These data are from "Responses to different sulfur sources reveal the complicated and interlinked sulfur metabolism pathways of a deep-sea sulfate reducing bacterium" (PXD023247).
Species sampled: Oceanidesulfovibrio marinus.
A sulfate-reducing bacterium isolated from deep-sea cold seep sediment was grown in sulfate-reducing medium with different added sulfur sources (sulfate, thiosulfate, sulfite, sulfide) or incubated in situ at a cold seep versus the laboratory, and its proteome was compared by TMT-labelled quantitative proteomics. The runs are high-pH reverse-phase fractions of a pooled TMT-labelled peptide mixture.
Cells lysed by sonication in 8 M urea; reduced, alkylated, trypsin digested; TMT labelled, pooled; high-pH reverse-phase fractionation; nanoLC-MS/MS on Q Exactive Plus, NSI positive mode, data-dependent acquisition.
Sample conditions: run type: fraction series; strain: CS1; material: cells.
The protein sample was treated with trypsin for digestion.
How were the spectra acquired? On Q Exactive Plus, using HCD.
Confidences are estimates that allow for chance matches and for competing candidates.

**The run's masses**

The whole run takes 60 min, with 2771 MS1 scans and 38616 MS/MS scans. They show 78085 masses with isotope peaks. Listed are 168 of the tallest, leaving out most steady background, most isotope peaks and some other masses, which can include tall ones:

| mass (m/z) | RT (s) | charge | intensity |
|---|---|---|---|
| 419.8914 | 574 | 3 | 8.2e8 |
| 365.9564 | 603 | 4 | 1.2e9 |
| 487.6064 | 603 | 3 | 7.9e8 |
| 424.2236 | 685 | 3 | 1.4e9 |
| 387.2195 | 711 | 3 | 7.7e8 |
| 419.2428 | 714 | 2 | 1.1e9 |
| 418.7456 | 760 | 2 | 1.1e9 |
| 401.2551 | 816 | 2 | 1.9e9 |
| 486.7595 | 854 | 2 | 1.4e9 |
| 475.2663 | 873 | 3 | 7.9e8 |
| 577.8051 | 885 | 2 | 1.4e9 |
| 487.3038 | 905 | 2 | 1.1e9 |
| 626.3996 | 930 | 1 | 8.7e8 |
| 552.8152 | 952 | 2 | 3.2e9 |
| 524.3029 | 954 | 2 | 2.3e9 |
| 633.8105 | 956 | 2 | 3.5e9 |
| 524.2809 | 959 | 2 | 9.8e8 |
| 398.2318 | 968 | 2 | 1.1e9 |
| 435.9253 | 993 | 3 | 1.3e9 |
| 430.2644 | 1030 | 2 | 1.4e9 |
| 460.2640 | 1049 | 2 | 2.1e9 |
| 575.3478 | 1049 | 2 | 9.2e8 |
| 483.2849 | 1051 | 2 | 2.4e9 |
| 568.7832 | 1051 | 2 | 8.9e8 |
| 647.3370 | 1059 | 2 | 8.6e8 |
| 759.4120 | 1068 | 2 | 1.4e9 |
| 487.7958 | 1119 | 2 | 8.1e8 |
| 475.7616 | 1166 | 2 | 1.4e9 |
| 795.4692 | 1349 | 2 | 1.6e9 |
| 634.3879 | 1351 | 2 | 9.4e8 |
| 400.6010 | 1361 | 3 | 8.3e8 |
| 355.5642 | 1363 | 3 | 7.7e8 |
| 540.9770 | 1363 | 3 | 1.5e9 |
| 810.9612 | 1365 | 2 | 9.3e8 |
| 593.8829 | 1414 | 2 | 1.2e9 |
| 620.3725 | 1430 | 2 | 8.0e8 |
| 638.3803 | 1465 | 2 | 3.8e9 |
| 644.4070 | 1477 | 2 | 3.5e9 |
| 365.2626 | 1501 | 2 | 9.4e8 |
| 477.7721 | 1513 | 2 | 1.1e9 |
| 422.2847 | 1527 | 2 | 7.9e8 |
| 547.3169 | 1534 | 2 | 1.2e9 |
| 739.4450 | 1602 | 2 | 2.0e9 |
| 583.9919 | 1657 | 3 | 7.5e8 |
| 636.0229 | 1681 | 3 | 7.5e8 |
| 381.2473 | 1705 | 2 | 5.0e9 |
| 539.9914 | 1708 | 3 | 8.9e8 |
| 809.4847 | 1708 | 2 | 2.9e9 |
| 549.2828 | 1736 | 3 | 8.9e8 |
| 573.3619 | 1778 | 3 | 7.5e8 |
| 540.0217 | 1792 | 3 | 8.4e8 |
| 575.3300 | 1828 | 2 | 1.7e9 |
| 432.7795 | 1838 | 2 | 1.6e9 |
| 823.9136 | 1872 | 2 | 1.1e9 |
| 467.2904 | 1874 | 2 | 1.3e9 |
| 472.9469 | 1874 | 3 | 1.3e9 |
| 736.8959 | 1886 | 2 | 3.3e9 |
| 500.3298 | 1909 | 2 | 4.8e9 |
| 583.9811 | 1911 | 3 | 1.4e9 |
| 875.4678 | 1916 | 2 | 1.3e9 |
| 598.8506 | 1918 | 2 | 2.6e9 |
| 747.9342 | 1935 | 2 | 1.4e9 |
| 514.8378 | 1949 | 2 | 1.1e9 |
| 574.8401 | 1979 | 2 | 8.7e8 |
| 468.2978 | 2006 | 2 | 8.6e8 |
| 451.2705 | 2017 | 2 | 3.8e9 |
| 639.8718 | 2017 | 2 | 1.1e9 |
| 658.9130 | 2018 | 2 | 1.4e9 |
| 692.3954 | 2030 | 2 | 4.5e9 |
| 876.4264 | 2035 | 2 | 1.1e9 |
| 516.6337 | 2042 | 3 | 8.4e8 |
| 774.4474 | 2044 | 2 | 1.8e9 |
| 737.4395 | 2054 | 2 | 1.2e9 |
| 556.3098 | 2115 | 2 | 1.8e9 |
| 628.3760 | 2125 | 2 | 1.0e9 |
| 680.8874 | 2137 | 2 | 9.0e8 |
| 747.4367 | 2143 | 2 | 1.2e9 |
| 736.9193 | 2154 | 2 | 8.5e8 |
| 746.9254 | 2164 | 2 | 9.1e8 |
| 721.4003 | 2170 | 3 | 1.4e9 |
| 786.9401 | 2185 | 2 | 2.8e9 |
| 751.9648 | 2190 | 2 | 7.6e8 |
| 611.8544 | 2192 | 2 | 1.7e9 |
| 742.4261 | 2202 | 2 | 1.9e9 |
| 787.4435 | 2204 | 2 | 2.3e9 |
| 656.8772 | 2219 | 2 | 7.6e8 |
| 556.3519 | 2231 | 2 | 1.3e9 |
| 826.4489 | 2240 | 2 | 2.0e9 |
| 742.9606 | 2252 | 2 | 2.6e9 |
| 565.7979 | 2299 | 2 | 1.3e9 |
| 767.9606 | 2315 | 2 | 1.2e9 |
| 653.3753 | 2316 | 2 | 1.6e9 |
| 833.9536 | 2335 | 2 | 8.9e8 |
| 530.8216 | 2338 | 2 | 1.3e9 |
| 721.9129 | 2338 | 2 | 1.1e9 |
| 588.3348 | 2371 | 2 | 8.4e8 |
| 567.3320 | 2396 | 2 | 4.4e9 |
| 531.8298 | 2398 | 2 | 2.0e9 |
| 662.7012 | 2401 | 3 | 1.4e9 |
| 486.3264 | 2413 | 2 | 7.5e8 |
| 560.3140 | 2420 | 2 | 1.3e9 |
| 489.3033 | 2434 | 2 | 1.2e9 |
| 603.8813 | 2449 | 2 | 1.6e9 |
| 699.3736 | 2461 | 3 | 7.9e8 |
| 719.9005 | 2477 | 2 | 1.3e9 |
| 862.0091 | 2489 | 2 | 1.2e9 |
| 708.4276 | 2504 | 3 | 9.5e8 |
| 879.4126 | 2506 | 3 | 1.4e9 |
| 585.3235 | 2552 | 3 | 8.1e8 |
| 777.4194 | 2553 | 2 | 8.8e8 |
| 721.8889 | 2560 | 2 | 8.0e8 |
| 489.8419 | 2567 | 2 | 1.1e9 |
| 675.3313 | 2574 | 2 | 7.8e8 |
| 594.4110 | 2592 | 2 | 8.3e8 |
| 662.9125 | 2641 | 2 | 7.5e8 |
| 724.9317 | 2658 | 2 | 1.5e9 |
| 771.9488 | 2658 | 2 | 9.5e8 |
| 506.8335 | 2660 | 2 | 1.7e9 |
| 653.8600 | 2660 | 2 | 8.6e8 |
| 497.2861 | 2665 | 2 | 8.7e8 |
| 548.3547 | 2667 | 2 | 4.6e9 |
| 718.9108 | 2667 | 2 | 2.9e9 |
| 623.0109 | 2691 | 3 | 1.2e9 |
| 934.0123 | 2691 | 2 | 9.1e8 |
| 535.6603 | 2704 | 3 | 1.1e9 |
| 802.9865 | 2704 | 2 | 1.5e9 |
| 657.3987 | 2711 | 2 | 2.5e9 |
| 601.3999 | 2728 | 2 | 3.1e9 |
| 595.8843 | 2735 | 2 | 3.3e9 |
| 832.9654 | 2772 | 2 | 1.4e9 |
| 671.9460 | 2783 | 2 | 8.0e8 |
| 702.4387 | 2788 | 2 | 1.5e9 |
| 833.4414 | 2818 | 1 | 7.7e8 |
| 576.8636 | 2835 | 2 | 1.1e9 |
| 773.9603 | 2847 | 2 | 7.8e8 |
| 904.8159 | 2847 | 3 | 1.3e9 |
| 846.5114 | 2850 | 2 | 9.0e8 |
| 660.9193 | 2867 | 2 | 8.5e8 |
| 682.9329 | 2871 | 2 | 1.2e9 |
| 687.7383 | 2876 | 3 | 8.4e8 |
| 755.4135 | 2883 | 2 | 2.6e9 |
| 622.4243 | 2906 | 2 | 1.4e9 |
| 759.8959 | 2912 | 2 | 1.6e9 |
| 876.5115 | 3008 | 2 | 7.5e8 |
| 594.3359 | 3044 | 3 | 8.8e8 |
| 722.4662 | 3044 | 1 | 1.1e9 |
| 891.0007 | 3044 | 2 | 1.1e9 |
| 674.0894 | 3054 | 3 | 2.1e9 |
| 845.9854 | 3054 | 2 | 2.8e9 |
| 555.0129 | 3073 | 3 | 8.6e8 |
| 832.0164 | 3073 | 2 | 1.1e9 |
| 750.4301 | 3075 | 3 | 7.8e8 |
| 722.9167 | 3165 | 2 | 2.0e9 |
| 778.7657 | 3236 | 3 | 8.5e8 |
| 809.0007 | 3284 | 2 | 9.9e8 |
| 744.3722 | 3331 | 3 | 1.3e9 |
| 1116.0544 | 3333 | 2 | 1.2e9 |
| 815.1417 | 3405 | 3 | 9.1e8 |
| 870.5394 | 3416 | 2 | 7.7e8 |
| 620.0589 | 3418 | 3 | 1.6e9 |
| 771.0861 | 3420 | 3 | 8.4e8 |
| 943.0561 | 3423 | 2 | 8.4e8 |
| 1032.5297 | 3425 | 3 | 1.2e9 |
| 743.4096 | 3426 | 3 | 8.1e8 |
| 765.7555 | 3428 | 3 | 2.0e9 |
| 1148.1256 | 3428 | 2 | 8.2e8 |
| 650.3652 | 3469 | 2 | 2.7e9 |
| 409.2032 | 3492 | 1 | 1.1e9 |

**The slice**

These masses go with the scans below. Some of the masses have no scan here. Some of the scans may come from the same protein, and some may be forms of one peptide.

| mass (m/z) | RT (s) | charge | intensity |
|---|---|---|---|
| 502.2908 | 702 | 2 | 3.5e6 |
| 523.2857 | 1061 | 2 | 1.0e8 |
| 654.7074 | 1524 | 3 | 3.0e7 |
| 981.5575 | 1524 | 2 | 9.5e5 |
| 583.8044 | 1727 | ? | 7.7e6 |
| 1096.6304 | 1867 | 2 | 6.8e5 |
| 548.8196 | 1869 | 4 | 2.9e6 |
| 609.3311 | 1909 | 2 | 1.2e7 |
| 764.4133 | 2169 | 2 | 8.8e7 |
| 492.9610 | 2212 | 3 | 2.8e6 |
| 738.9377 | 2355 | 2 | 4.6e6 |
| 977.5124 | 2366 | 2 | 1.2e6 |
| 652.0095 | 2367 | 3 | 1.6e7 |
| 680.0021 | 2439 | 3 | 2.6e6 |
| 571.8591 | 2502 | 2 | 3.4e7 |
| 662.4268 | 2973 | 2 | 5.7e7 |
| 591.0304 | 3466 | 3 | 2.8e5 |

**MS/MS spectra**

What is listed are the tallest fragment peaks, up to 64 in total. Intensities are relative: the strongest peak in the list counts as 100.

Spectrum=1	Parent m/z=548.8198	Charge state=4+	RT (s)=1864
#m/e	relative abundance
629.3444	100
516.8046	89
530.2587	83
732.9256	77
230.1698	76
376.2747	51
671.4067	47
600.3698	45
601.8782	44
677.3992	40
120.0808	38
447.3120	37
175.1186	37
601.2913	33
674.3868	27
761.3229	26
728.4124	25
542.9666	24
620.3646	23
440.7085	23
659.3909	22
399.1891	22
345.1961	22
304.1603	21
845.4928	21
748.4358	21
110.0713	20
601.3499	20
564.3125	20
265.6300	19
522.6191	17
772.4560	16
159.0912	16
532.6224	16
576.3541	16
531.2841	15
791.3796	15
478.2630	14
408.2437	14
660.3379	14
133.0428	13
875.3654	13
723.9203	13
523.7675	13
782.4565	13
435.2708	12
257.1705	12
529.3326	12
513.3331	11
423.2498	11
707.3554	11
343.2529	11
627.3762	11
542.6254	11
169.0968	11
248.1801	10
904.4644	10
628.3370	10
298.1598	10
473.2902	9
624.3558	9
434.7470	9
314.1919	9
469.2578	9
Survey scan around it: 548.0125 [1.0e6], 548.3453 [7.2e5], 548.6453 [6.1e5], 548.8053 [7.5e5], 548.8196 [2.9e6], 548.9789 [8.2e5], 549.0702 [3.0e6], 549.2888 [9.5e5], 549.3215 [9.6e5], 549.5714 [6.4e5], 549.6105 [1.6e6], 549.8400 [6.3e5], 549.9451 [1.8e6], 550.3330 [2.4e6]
Putative IDs:
1. (+229.16)-N(+0.98)GQVVFDK(+229.16)PATEAK(+229.16) 99%
Source protein: UPF0597 protein DQK91_02560 (DQK91_02560, A0A6P1ZM22)
Assignments:
120.0808	Imm-F
230.1698	whole tag
345.1961	b1
376.2747	y1
399.1891	PATE internal
423.2498	y6^2
447.3120	y2
576.3541	y3
601.3499	a4
601.8782	y7^2
629.3444	b4
659.3909	y8^2
674.3868	b8^2
677.3992	y4
723.9203	y9-18^2
728.4124	b5
732.9256	y9^2
748.4358	y5
782.4565	y10^2
845.4928	y6

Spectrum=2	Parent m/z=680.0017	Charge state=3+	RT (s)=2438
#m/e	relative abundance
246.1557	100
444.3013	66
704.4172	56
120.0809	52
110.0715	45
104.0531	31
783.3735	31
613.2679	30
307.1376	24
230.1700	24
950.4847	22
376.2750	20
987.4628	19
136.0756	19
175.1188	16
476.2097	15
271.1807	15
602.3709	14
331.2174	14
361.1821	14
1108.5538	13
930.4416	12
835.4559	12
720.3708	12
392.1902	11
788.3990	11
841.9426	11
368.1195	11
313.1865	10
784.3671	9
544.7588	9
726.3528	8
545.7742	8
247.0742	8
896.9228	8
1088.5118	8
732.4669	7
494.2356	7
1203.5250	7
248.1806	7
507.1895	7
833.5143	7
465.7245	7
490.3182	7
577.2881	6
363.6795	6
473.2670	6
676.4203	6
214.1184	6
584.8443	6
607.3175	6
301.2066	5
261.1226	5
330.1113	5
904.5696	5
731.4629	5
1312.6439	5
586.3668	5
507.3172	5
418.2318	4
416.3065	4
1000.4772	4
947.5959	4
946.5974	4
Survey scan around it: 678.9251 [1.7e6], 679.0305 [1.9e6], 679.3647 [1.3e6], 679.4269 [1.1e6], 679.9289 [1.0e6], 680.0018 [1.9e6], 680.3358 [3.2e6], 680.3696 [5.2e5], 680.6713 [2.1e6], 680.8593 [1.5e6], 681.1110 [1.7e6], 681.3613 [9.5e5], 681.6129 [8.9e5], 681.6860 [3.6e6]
Putative IDs:
1. (+229.16)-TLPYMDTGFGLHDDAR 99%
Source protein: TetR/AcrR family transcriptional regulator (DQK91_04330, A0A6P1ZLA8)
Assignments:
104.0531	Imm-M
110.0715	Imm-H
120.0809	Imm-F
136.0756	Imm-Y
175.1188	y1
230.1700	whole tag
246.1557	y2
247.0742	MD internal
261.1226	PY internal
307.1376	y5^2
331.2174	b1
361.1821	y3
363.6795	y6^2
368.1195	HDD internal
392.1902	y7^2
416.3065	a2
444.3013	b2
465.7245	y8^2
476.2097	y4
494.2356	y9^2
507.1895	PYMD internal
544.7588	y10^2
613.2679	y5
676.4203	a4
704.4172	b4
726.3528	y6
783.3735	y7
835.4559	b5
896.9228	b14^2
930.4416	y8
950.4847	b6
987.4628	y9
1088.5118	y10
1108.5538	b8
1312.6439	b10

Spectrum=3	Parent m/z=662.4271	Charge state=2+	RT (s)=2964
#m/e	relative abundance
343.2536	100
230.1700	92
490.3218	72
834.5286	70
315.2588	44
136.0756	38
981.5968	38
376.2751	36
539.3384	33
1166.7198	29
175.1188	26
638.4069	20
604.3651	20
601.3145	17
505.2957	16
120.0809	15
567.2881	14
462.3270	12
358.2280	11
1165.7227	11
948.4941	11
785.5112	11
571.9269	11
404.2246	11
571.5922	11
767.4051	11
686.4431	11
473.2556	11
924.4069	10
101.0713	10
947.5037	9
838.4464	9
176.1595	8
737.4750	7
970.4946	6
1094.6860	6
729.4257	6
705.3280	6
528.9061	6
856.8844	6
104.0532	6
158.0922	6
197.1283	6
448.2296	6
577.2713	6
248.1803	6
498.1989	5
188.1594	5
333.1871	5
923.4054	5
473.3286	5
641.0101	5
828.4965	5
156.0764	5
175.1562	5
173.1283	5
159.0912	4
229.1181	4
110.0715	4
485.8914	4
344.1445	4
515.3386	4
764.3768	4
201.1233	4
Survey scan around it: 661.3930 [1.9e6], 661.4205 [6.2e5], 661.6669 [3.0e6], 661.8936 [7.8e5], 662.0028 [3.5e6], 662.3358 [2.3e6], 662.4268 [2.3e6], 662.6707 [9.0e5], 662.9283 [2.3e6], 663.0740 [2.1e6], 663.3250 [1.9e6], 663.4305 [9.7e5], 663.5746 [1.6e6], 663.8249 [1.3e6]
Putative IDs:
1. (+229.16)-IFPVVYK(+229.16) 99%
Source protein: Prepilin-type N-terminal cleavage/methylation domain-containing protein (DQK91_00630, A0A6P1ZME9)
Assignments:
120.0809	Imm-F
136.0756	Imm-Y
197.1283	PV internal
230.1700	whole tag
315.2588	a1
343.2536	b1
376.2751	y1
462.3270	a2
490.3218	b2
539.3384	y2
638.4069	y3
686.4431	b4
737.4750	y4
785.5112	b5
834.5286	y5
981.5968	y6
Probable co-eluting peptide: (+229.16)-QFVIDDLSMQESWR/3 at m/z 661.67, with y1 175.1188, y3 448.2296, b2 505.2957, y4 577.2713, b3 604.3651, y5 705.3280, y7 923.4054, b6 947.5037

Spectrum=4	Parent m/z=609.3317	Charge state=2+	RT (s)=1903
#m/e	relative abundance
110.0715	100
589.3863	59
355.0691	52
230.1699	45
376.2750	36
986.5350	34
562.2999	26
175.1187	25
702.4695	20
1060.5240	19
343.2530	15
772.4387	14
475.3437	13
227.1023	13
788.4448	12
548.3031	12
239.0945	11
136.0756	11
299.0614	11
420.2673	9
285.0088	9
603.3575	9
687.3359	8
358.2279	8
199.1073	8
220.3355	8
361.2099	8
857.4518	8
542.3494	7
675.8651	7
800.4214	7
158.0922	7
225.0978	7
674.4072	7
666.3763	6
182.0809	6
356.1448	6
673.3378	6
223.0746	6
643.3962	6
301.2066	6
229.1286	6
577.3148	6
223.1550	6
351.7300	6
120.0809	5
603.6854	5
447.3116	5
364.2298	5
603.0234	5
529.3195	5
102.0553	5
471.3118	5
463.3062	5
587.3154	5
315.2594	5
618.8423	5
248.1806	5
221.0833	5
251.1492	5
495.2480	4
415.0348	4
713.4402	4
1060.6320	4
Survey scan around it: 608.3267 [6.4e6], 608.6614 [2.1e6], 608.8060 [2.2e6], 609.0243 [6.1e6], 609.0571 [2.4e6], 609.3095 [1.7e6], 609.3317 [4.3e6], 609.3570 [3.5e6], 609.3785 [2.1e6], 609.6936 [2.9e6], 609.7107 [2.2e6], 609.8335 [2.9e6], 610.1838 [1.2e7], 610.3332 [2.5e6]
Putative IDs:
1. (+229.16)-MYYITAAR 90%
Source protein: Uncharacterized protein (DQK91_09280, A0A6P1ZHX8)
Assignments:
136.0756	Imm-Y
158.0922	y1-17
175.1187	y1
229.1286	y2-17
230.1699	whole tag
361.2099	b1
687.3359	b3
800.4214	b4
857.4518	y7

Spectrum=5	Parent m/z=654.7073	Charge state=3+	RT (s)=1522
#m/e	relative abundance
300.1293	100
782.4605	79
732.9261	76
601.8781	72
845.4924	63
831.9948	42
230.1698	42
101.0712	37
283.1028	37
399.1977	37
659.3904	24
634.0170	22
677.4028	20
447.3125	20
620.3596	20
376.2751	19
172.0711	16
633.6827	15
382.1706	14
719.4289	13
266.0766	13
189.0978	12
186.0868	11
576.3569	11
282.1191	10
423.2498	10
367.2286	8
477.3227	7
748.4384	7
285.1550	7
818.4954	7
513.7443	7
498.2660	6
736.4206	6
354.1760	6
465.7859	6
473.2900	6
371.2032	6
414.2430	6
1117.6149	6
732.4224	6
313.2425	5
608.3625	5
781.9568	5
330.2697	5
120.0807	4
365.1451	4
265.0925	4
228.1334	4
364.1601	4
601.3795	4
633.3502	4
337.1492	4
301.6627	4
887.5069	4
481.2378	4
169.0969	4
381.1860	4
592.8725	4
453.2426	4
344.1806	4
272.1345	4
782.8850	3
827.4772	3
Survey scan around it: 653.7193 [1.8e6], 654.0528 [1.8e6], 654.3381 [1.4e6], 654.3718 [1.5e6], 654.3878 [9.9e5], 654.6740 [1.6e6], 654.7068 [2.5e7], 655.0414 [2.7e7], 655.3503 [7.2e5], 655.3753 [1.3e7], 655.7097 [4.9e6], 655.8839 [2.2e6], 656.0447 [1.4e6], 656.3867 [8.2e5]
Relative to scan 1, the neutral mass is about 230.15 Da lighter. The peaks in common include scan 1's y4, y5, y6, y6^2, y7^2, y8^2, y9^2 and y10^2. Shifted by that mass: that scan's b4 to 399.1977, b5 to 498.2660.
Putative IDs:
1. NGQVVFDK(+229.16)PATEAK(+229.16) 99%
Source protein: UPF0597 protein DQK91_02560 (DQK91_02560, A0A6P1ZM22)
Assignments:
101.0712	Imm-Q
120.0807	Imm-F
169.0969	PA internal
172.0711	b2
186.0868	GQ internal
228.1334	QV internal
230.1698	whole tag
272.1345	a3
282.1191	b3-18
283.1028	b3-17
285.1550	GQV internal
300.1293	b3
371.2032	a4
376.2751	y1
381.1860	b4-18
382.1706	b4-17
399.1977	b4
414.2430	y6-18^2
423.2498	y6^2
447.3125	y2
473.2900	DK(+229.16) internal
481.2378	b5-17
498.2660	b5
576.3569	y3
592.8725	y7-18^2
601.8781	y7^2
620.3596	FDK(+229.16) internal
659.3904	y8^2
677.4028	y4
719.4289	VFDK(+229.16) internal
732.9261	y9^2
748.4384	y5
782.4605	y10^2
827.4772	y6-18
831.9948	y11^2
845.4924	y6
887.5069	y12-17^2
1117.6149	b8

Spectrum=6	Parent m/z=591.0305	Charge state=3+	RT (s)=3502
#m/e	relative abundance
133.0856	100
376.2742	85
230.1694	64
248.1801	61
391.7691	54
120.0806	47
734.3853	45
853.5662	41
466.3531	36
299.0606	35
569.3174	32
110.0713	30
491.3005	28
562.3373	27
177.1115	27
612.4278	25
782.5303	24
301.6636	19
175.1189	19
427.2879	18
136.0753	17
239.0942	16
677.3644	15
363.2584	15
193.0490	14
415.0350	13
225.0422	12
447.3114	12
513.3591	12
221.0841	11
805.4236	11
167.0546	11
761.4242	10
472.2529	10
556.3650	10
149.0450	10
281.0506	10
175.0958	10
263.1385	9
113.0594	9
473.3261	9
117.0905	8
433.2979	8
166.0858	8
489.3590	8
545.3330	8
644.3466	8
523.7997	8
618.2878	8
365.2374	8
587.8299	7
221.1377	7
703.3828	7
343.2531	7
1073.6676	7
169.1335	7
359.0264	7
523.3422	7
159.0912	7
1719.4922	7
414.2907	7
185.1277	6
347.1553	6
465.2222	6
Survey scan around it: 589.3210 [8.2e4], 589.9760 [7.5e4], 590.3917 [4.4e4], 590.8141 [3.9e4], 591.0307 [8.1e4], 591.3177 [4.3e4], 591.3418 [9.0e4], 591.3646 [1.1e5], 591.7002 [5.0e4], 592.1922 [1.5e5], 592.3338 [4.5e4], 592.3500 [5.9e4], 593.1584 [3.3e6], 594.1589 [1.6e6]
Putative IDs:
1. (+229.16)-IAVVLGALAGDADK(+229.16) 99%
Source protein: UPF0597 protein DQK91_02560 (DQK91_02560, A0A6P1ZM22)
Assignments:
230.1694	whole tag
343.2531	b1
376.2742	y1
414.2907	b2
491.3005	y2
513.3591	b3
562.3373	y3
612.4278	b4
677.3644	y4
734.3853	y5
782.5303	b6
805.4236	y6
853.5662	b7

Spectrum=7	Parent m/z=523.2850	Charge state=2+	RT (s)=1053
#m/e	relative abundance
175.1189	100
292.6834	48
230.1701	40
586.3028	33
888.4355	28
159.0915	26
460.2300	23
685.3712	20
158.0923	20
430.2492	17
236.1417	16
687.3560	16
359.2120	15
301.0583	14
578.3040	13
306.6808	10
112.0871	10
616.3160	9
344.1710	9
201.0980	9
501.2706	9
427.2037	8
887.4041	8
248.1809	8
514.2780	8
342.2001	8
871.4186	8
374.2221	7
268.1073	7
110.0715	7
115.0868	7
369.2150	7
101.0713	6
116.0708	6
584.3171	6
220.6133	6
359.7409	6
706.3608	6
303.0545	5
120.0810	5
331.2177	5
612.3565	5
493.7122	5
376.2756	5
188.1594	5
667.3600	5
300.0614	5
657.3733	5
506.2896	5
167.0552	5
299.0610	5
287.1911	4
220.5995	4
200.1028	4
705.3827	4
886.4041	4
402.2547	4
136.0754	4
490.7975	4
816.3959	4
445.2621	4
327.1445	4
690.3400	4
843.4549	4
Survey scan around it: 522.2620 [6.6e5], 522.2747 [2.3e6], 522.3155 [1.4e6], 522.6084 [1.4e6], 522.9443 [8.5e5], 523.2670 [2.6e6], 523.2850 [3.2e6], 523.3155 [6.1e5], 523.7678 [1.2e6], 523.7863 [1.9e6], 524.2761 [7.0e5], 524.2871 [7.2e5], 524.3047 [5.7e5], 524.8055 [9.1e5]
Putative IDs:
1. (+229.16)-EAPGTWR 98%
Source protein: Uncharacterized protein (DQK91_09280, A0A6P1ZHX8)
Assignments:
112.0871	Imm-R-17
158.0923	y1-17
159.0915	Imm-W
175.1189	y1
230.1701	whole tag
331.2177	a1
344.1710	y2-17
359.2120	b1
402.2547	a2
430.2492	b2
514.2780	parent-18^2
584.3171	b4
616.3160	y5
657.3733	a5
667.3600	b5-18
685.3712	b5
687.3560	y6

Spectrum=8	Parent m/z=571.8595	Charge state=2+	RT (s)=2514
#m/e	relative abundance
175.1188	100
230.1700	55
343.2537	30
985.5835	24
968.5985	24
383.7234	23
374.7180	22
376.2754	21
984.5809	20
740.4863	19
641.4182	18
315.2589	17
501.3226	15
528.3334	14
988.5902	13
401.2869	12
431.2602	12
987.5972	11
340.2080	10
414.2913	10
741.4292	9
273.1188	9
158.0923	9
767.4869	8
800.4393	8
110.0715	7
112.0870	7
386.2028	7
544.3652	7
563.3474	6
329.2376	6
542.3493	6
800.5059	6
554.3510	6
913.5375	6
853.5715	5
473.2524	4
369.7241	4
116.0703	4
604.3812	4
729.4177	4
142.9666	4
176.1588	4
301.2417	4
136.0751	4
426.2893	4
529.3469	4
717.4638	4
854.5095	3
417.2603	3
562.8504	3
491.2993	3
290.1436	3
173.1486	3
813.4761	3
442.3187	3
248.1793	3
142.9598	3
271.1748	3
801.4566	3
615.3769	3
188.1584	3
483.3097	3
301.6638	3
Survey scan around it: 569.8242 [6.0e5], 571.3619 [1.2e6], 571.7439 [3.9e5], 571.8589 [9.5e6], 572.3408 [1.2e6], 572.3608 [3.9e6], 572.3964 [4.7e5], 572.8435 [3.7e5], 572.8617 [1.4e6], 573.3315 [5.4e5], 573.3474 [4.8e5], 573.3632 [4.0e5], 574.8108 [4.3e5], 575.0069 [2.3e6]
Putative IDs:
1. (+229.16)-LANLVLDR 99%
Source protein: Tetratricopeptide repeat protein (E8L03_09125, A0ABX6NGB3)
Assignments:
112.0870	Imm-R-17
158.0923	y1-17
175.1188	y1
230.1700	whole tag
273.1188	y2-17
290.1436	y2
315.2589	a1
343.2537	b1
386.2028	y3-17
414.2913	b2
528.3334	b3
562.8504	parent-18^2
563.3474	parent-17^2
615.3769	y5
641.4182	b4
729.4177	y6
740.4863	b5
853.5715	b6
968.5985	b7

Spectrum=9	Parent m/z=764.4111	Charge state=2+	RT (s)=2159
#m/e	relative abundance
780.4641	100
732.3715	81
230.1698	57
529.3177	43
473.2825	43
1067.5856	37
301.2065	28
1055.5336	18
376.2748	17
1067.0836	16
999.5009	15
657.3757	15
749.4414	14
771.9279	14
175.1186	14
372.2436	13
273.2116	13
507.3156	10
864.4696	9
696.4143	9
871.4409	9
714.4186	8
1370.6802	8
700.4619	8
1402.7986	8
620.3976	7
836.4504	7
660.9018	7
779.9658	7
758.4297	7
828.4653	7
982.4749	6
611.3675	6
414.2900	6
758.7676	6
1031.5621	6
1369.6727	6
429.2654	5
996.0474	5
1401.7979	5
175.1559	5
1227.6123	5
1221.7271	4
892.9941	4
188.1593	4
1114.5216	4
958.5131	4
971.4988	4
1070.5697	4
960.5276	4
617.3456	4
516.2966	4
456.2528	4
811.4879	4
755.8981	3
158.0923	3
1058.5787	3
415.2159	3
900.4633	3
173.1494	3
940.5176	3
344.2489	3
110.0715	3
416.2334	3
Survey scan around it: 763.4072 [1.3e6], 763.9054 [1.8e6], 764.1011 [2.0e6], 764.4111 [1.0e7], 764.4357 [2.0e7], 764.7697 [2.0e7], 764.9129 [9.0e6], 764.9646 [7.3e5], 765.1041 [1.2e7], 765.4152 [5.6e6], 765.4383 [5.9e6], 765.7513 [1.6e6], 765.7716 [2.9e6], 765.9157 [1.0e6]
Putative IDs:
1. (+229.16)-ALDQPWDQGLR 99%
Source protein: Uncharacterized protein (E8L03_19600, A0ABX6NJZ6)
Assignments:
158.0923	y1-17
175.1186	y1
230.1698	whole tag
273.2116	a1
301.2065	b1
414.2900	b2
456.2528	y4-17
473.2825	y4
529.3177	b3
657.3757	b4
755.8981	parent-17^2
871.4409	y7
982.4749	y8-17
999.5009	y8
1055.5336	b7
1114.5216	y9
1227.6123	y10
Probable co-eluting peptide: (+229.16)-AAGSTDPAAVK(+229.16)DEIMK(+229.16)/3 at m/z 764.44, with b2 372.2436, y1 376.2748, b3 429.2654, y2 507.3156, b4 516.2966, b5 617.3456, y3 620.3976, b6 732.3715, y4 749.4414, y5 864.4696, b8 900.4633, b9 971.4988, b10 1070.5697, y6 1221.7271

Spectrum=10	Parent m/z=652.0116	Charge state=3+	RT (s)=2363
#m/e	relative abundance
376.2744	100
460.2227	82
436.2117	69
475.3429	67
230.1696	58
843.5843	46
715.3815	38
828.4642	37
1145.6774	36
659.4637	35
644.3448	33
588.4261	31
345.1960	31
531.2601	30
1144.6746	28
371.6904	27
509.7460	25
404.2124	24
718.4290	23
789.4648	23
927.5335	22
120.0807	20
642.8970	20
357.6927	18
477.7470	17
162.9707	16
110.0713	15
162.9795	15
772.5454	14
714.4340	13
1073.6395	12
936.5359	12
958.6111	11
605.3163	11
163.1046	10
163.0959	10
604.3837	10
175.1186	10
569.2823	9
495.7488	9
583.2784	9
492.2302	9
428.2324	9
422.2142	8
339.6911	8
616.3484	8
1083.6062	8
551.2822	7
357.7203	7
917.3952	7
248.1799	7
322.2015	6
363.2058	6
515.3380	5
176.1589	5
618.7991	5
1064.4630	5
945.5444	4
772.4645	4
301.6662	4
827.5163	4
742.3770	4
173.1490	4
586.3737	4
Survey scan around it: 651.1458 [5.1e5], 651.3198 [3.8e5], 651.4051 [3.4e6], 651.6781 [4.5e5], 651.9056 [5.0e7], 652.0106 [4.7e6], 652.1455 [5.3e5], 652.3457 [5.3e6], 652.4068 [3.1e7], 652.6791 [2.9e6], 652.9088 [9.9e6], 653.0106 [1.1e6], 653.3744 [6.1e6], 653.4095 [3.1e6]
Putative IDs:
1. (+229.16)-M(+15.99)DLHEFFANEVK(+229.16) 99%
Source protein: UPF0597 protein DQK91_02560 (DQK91_02560, A0A6P1ZM22)
Assignments:
110.0713	Imm-H
120.0807	Imm-F
230.1696	whole tag
371.6904	b4^2
376.2744	y1
428.2324	b2-64
436.2117	b5^2
475.3429	y2
492.2302	b2
509.7460	b6^2
583.2784	b7^2
586.3737	y3-18
604.3837	y3
605.3163	b3
618.7991	b8^2
718.4290	y4
742.3770	b4
789.4648	y5
936.5359	y6
1083.6062	y7

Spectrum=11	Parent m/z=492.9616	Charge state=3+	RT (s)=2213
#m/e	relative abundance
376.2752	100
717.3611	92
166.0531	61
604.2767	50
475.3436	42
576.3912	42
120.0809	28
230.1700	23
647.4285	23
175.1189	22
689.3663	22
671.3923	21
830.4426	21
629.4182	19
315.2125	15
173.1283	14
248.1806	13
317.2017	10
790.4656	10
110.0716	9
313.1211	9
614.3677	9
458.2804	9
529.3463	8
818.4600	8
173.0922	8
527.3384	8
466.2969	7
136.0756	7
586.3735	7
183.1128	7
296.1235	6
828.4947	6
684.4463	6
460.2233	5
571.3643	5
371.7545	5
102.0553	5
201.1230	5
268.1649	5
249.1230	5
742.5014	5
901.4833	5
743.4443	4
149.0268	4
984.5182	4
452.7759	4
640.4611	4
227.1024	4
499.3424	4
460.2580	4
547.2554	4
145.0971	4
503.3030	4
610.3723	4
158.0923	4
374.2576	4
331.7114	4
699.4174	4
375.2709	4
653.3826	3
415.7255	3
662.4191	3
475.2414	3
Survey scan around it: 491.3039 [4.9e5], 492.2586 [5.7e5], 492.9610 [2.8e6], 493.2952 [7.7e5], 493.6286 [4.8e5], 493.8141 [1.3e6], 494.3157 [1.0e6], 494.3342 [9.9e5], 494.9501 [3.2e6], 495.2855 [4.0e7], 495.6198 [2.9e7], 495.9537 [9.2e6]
Putative IDs:
1. (+229.16)-DN(+0.98)SGLLATVK(+229.16) 98%
Source protein: UPF0597 protein DQK91_02560 (DQK91_02560, A0A6P1ZM22)
Assignments:
145.0971	AT-28 internal
173.0922	AT internal
173.1283	TV-28 internal
183.1128	TV-18 internal
201.1230	TV internal
230.1700	whole tag
315.2125	y4-18^2
317.2017	a1
371.7545	y5-18^2
376.2752	y1
460.2233	b2
475.3436	y2
547.2554	b3
576.3912	y3
604.2767	b4
629.4182	y4-18
647.4285	y4
689.3663	a5
717.3611	b5
742.5014	y5-18
830.4426	b6
901.4833	b7
984.5182	b8-18

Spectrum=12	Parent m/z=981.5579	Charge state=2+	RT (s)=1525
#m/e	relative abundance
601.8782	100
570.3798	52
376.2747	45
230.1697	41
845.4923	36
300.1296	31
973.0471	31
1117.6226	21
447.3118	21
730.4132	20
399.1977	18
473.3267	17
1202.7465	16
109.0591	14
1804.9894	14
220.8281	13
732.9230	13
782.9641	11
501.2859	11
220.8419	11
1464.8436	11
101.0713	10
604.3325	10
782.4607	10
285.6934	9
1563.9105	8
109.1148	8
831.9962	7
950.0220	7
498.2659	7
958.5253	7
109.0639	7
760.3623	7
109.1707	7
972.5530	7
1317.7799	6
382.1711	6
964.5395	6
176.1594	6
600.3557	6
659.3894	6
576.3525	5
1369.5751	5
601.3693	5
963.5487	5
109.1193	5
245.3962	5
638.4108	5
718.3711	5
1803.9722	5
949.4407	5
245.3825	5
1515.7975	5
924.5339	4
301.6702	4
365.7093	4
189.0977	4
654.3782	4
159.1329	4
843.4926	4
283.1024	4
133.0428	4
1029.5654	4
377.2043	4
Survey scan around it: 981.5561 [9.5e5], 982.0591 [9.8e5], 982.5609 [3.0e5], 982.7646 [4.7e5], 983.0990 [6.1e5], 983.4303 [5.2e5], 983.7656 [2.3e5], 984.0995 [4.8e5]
Same neutral mass as scan 5, at another charge and at about the same time. The peaks in common include that scan's y2, y3, y6, y7^2, y8^2, y9^2, y10^2 and y11^2.
Putative IDs:
1. NGQVVFDK(+229.16)PATEAK(+229.16) 99%
Source protein: UPF0597 protein DQK91_02560 (DQK91_02560, A0A6P1ZM22)
Assignments:
101.0713	Imm-Q
230.1697	whole tag
283.1024	b3-17
300.1296	b3
376.2747	y1
382.1711	b4-17
399.1977	b4
447.3118	y2
498.2659	b5
576.3525	y3
601.8782	y7^2
659.3894	y8^2
732.9230	y9^2
760.3623	b7
782.4607	y10^2
782.9641	y10^2 M+1
831.9962	y11^2
845.4923	y6
924.5339	y13^2
972.5530	parent-18^2
973.0471	parent-17^2
1117.6226	b8
1202.7465	y7
1317.7799	y8
1464.8436	y9
1515.7975	b12
1563.9105	y10

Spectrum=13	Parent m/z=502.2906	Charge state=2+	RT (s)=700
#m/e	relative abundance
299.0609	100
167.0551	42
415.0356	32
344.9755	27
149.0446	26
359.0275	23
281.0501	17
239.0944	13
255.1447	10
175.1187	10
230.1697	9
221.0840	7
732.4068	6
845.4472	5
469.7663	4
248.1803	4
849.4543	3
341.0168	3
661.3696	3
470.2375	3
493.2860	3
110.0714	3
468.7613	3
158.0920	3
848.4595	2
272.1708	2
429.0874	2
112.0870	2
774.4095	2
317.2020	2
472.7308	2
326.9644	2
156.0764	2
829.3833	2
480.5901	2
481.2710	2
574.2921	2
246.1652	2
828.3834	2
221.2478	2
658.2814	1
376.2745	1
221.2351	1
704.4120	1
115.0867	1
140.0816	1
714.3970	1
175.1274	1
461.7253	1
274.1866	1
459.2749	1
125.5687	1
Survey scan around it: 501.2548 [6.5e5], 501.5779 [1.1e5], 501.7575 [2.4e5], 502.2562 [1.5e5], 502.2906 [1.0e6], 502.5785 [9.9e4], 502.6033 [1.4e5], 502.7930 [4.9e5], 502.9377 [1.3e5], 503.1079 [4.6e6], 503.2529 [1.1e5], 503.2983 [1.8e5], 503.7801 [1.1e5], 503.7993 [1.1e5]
Putative IDs:
1. (+229.16)-SLSGSAPR 90%
Source protein: Tetratricopeptide repeat protein (E8L03_09125, A0ABX6NGB3)
Assignments:
112.0870	Imm-R-17
158.0920	y1-17
175.1187	y1
230.1697	whole tag
255.1447	y2-17
272.1708	y2
317.2020	b1
470.2375	y5-17
493.2860	parent-18^2
574.2921	y6
661.3696	b5
704.4120	a6
714.3970	b6-18
732.4068	b6

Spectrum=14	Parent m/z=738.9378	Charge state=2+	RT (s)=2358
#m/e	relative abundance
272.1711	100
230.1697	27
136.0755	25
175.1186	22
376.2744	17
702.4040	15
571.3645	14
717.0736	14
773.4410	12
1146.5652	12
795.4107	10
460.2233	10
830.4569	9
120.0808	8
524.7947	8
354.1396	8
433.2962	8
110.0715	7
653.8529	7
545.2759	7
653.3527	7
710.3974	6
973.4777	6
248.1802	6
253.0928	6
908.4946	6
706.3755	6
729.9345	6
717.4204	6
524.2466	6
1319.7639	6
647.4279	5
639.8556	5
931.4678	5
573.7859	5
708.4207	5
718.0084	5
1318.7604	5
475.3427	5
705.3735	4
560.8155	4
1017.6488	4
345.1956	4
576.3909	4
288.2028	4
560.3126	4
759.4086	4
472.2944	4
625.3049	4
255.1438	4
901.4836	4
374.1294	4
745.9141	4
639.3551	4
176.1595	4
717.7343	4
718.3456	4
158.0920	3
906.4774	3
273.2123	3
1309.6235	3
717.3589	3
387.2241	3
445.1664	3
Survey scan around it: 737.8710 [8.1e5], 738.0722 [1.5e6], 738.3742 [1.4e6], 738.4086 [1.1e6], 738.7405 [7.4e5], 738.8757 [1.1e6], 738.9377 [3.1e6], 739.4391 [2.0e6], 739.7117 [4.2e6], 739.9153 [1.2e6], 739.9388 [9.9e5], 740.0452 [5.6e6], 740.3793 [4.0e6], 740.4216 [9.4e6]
Same neutral mass as scan 11, in a different charge state, but 2 min later. The peaks in common include that scan's b2, b5, b7, y1, y2, y3 and y4.
Putative IDs:
1. (+229.16)-DN(+0.98)SGLLATVK(+229.16) 90%
Source protein: UPF0597 protein DQK91_02560 (DQK91_02560, A0A6P1ZM22)
Assignments:
230.1697	whole tag
345.1956	b1
376.2744	y1
460.2233	b2
475.3427	y2
576.3909	y3
647.4279	y4
717.3589	b5
729.9345	parent-18^2
901.4836	b7
1017.6488	y8

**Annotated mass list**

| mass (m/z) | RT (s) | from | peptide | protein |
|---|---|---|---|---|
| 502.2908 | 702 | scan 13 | (+229.16)-SLSGSAPR | Tetratricopeptide repeat protein (A0ABX6NGB3) |
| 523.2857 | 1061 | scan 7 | (+229.16)-EAPGTWR | Uncharacterized protein (A0A6P1ZHX8) |
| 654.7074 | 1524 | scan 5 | NGQVVFDK(+229.16)PATEAK(+229.16) | UPF0597 protein DQK91_02560 (A0A6P1ZM22) |
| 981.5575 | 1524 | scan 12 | NGQVVFDK(+229.16)PATEAK(+229.16) | UPF0597 protein DQK91_02560 (A0A6P1ZM22) |
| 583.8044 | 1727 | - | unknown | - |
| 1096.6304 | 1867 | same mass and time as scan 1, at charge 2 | (+229.16)-N(+0.98)GQVVFDK(+229.16)PATEAK(+229.16) | UPF0597 protein DQK91_02560 (A0A6P1ZM22) |
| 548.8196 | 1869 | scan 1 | (+229.16)-N(+0.98)GQVVFDK(+229.16)PATEAK(+229.16) | UPF0597 protein DQK91_02560 (A0A6P1ZM22) |
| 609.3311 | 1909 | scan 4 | (+229.16)-MYYITAAR | Uncharacterized protein (A0A6P1ZHX8) |
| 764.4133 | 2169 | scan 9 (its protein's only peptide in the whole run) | (+229.16)-ALDQPWDQGLR | Uncharacterized protein (A0ABX6NJZ6) (rests on one peptide) |
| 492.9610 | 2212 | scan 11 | (+229.16)-DN(+0.98)SGLLATVK(+229.16) | UPF0597 protein DQK91_02560 (A0A6P1ZM22) |
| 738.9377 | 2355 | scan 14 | (+229.16)-DN(+0.98)SGLLATVK(+229.16) | UPF0597 protein DQK91_02560 (A0A6P1ZM22) |
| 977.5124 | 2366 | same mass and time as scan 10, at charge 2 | (+229.16)-M(+15.99)DLHEFFANEVK(+229.16) | UPF0597 protein DQK91_02560 (A0A6P1ZM22) |
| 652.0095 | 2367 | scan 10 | (+229.16)-M(+15.99)DLHEFFANEVK(+229.16) | UPF0597 protein DQK91_02560 (A0A6P1ZM22) |
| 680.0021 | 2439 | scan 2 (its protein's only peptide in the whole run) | (+229.16)-TLPYMDTGFGLHDDAR | TetR/AcrR family transcriptional regulator (A0A6P1ZLA8) (rests on one peptide) |
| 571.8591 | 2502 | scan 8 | (+229.16)-LANLVLDR | Tetratricopeptide repeat protein (A0ABX6NGB3) |
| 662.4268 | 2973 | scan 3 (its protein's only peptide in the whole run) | (+229.16)-IFPVVYK(+229.16) | Prepilin-type N-terminal cleavage/methylation domain-containing protein (A0A6P1ZME9) (rests on one peptide) |
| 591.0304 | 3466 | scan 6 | (+229.16)-IAVVLGALAGDADK(+229.16) | UPF0597 protein DQK91_02560 (A0A6P1ZM22) |

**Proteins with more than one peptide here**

- Scans 1, 5, 6, 10, 11, 12 and 14: 4 peptides of UPF0597 protein DQK91_02560 (DQK91_02560, A0A6P1ZM22). These scans cover residues 1-12, 69-82, 148-161 and 228-237 of its 426 residues.
- Scans 4 and 7: 2 peptides of Uncharacterized protein (DQK91_09280, A0A6P1ZHX8). These scans cover residues 1-8 and 69-75 of its 77 residues.
- Scans 8 and 13: 2 peptides of Tetratricopeptide repeat protein (E8L03_09125, A0ABX6NGB3). These scans cover residues 13-20 and 302-309 of its 514 residues.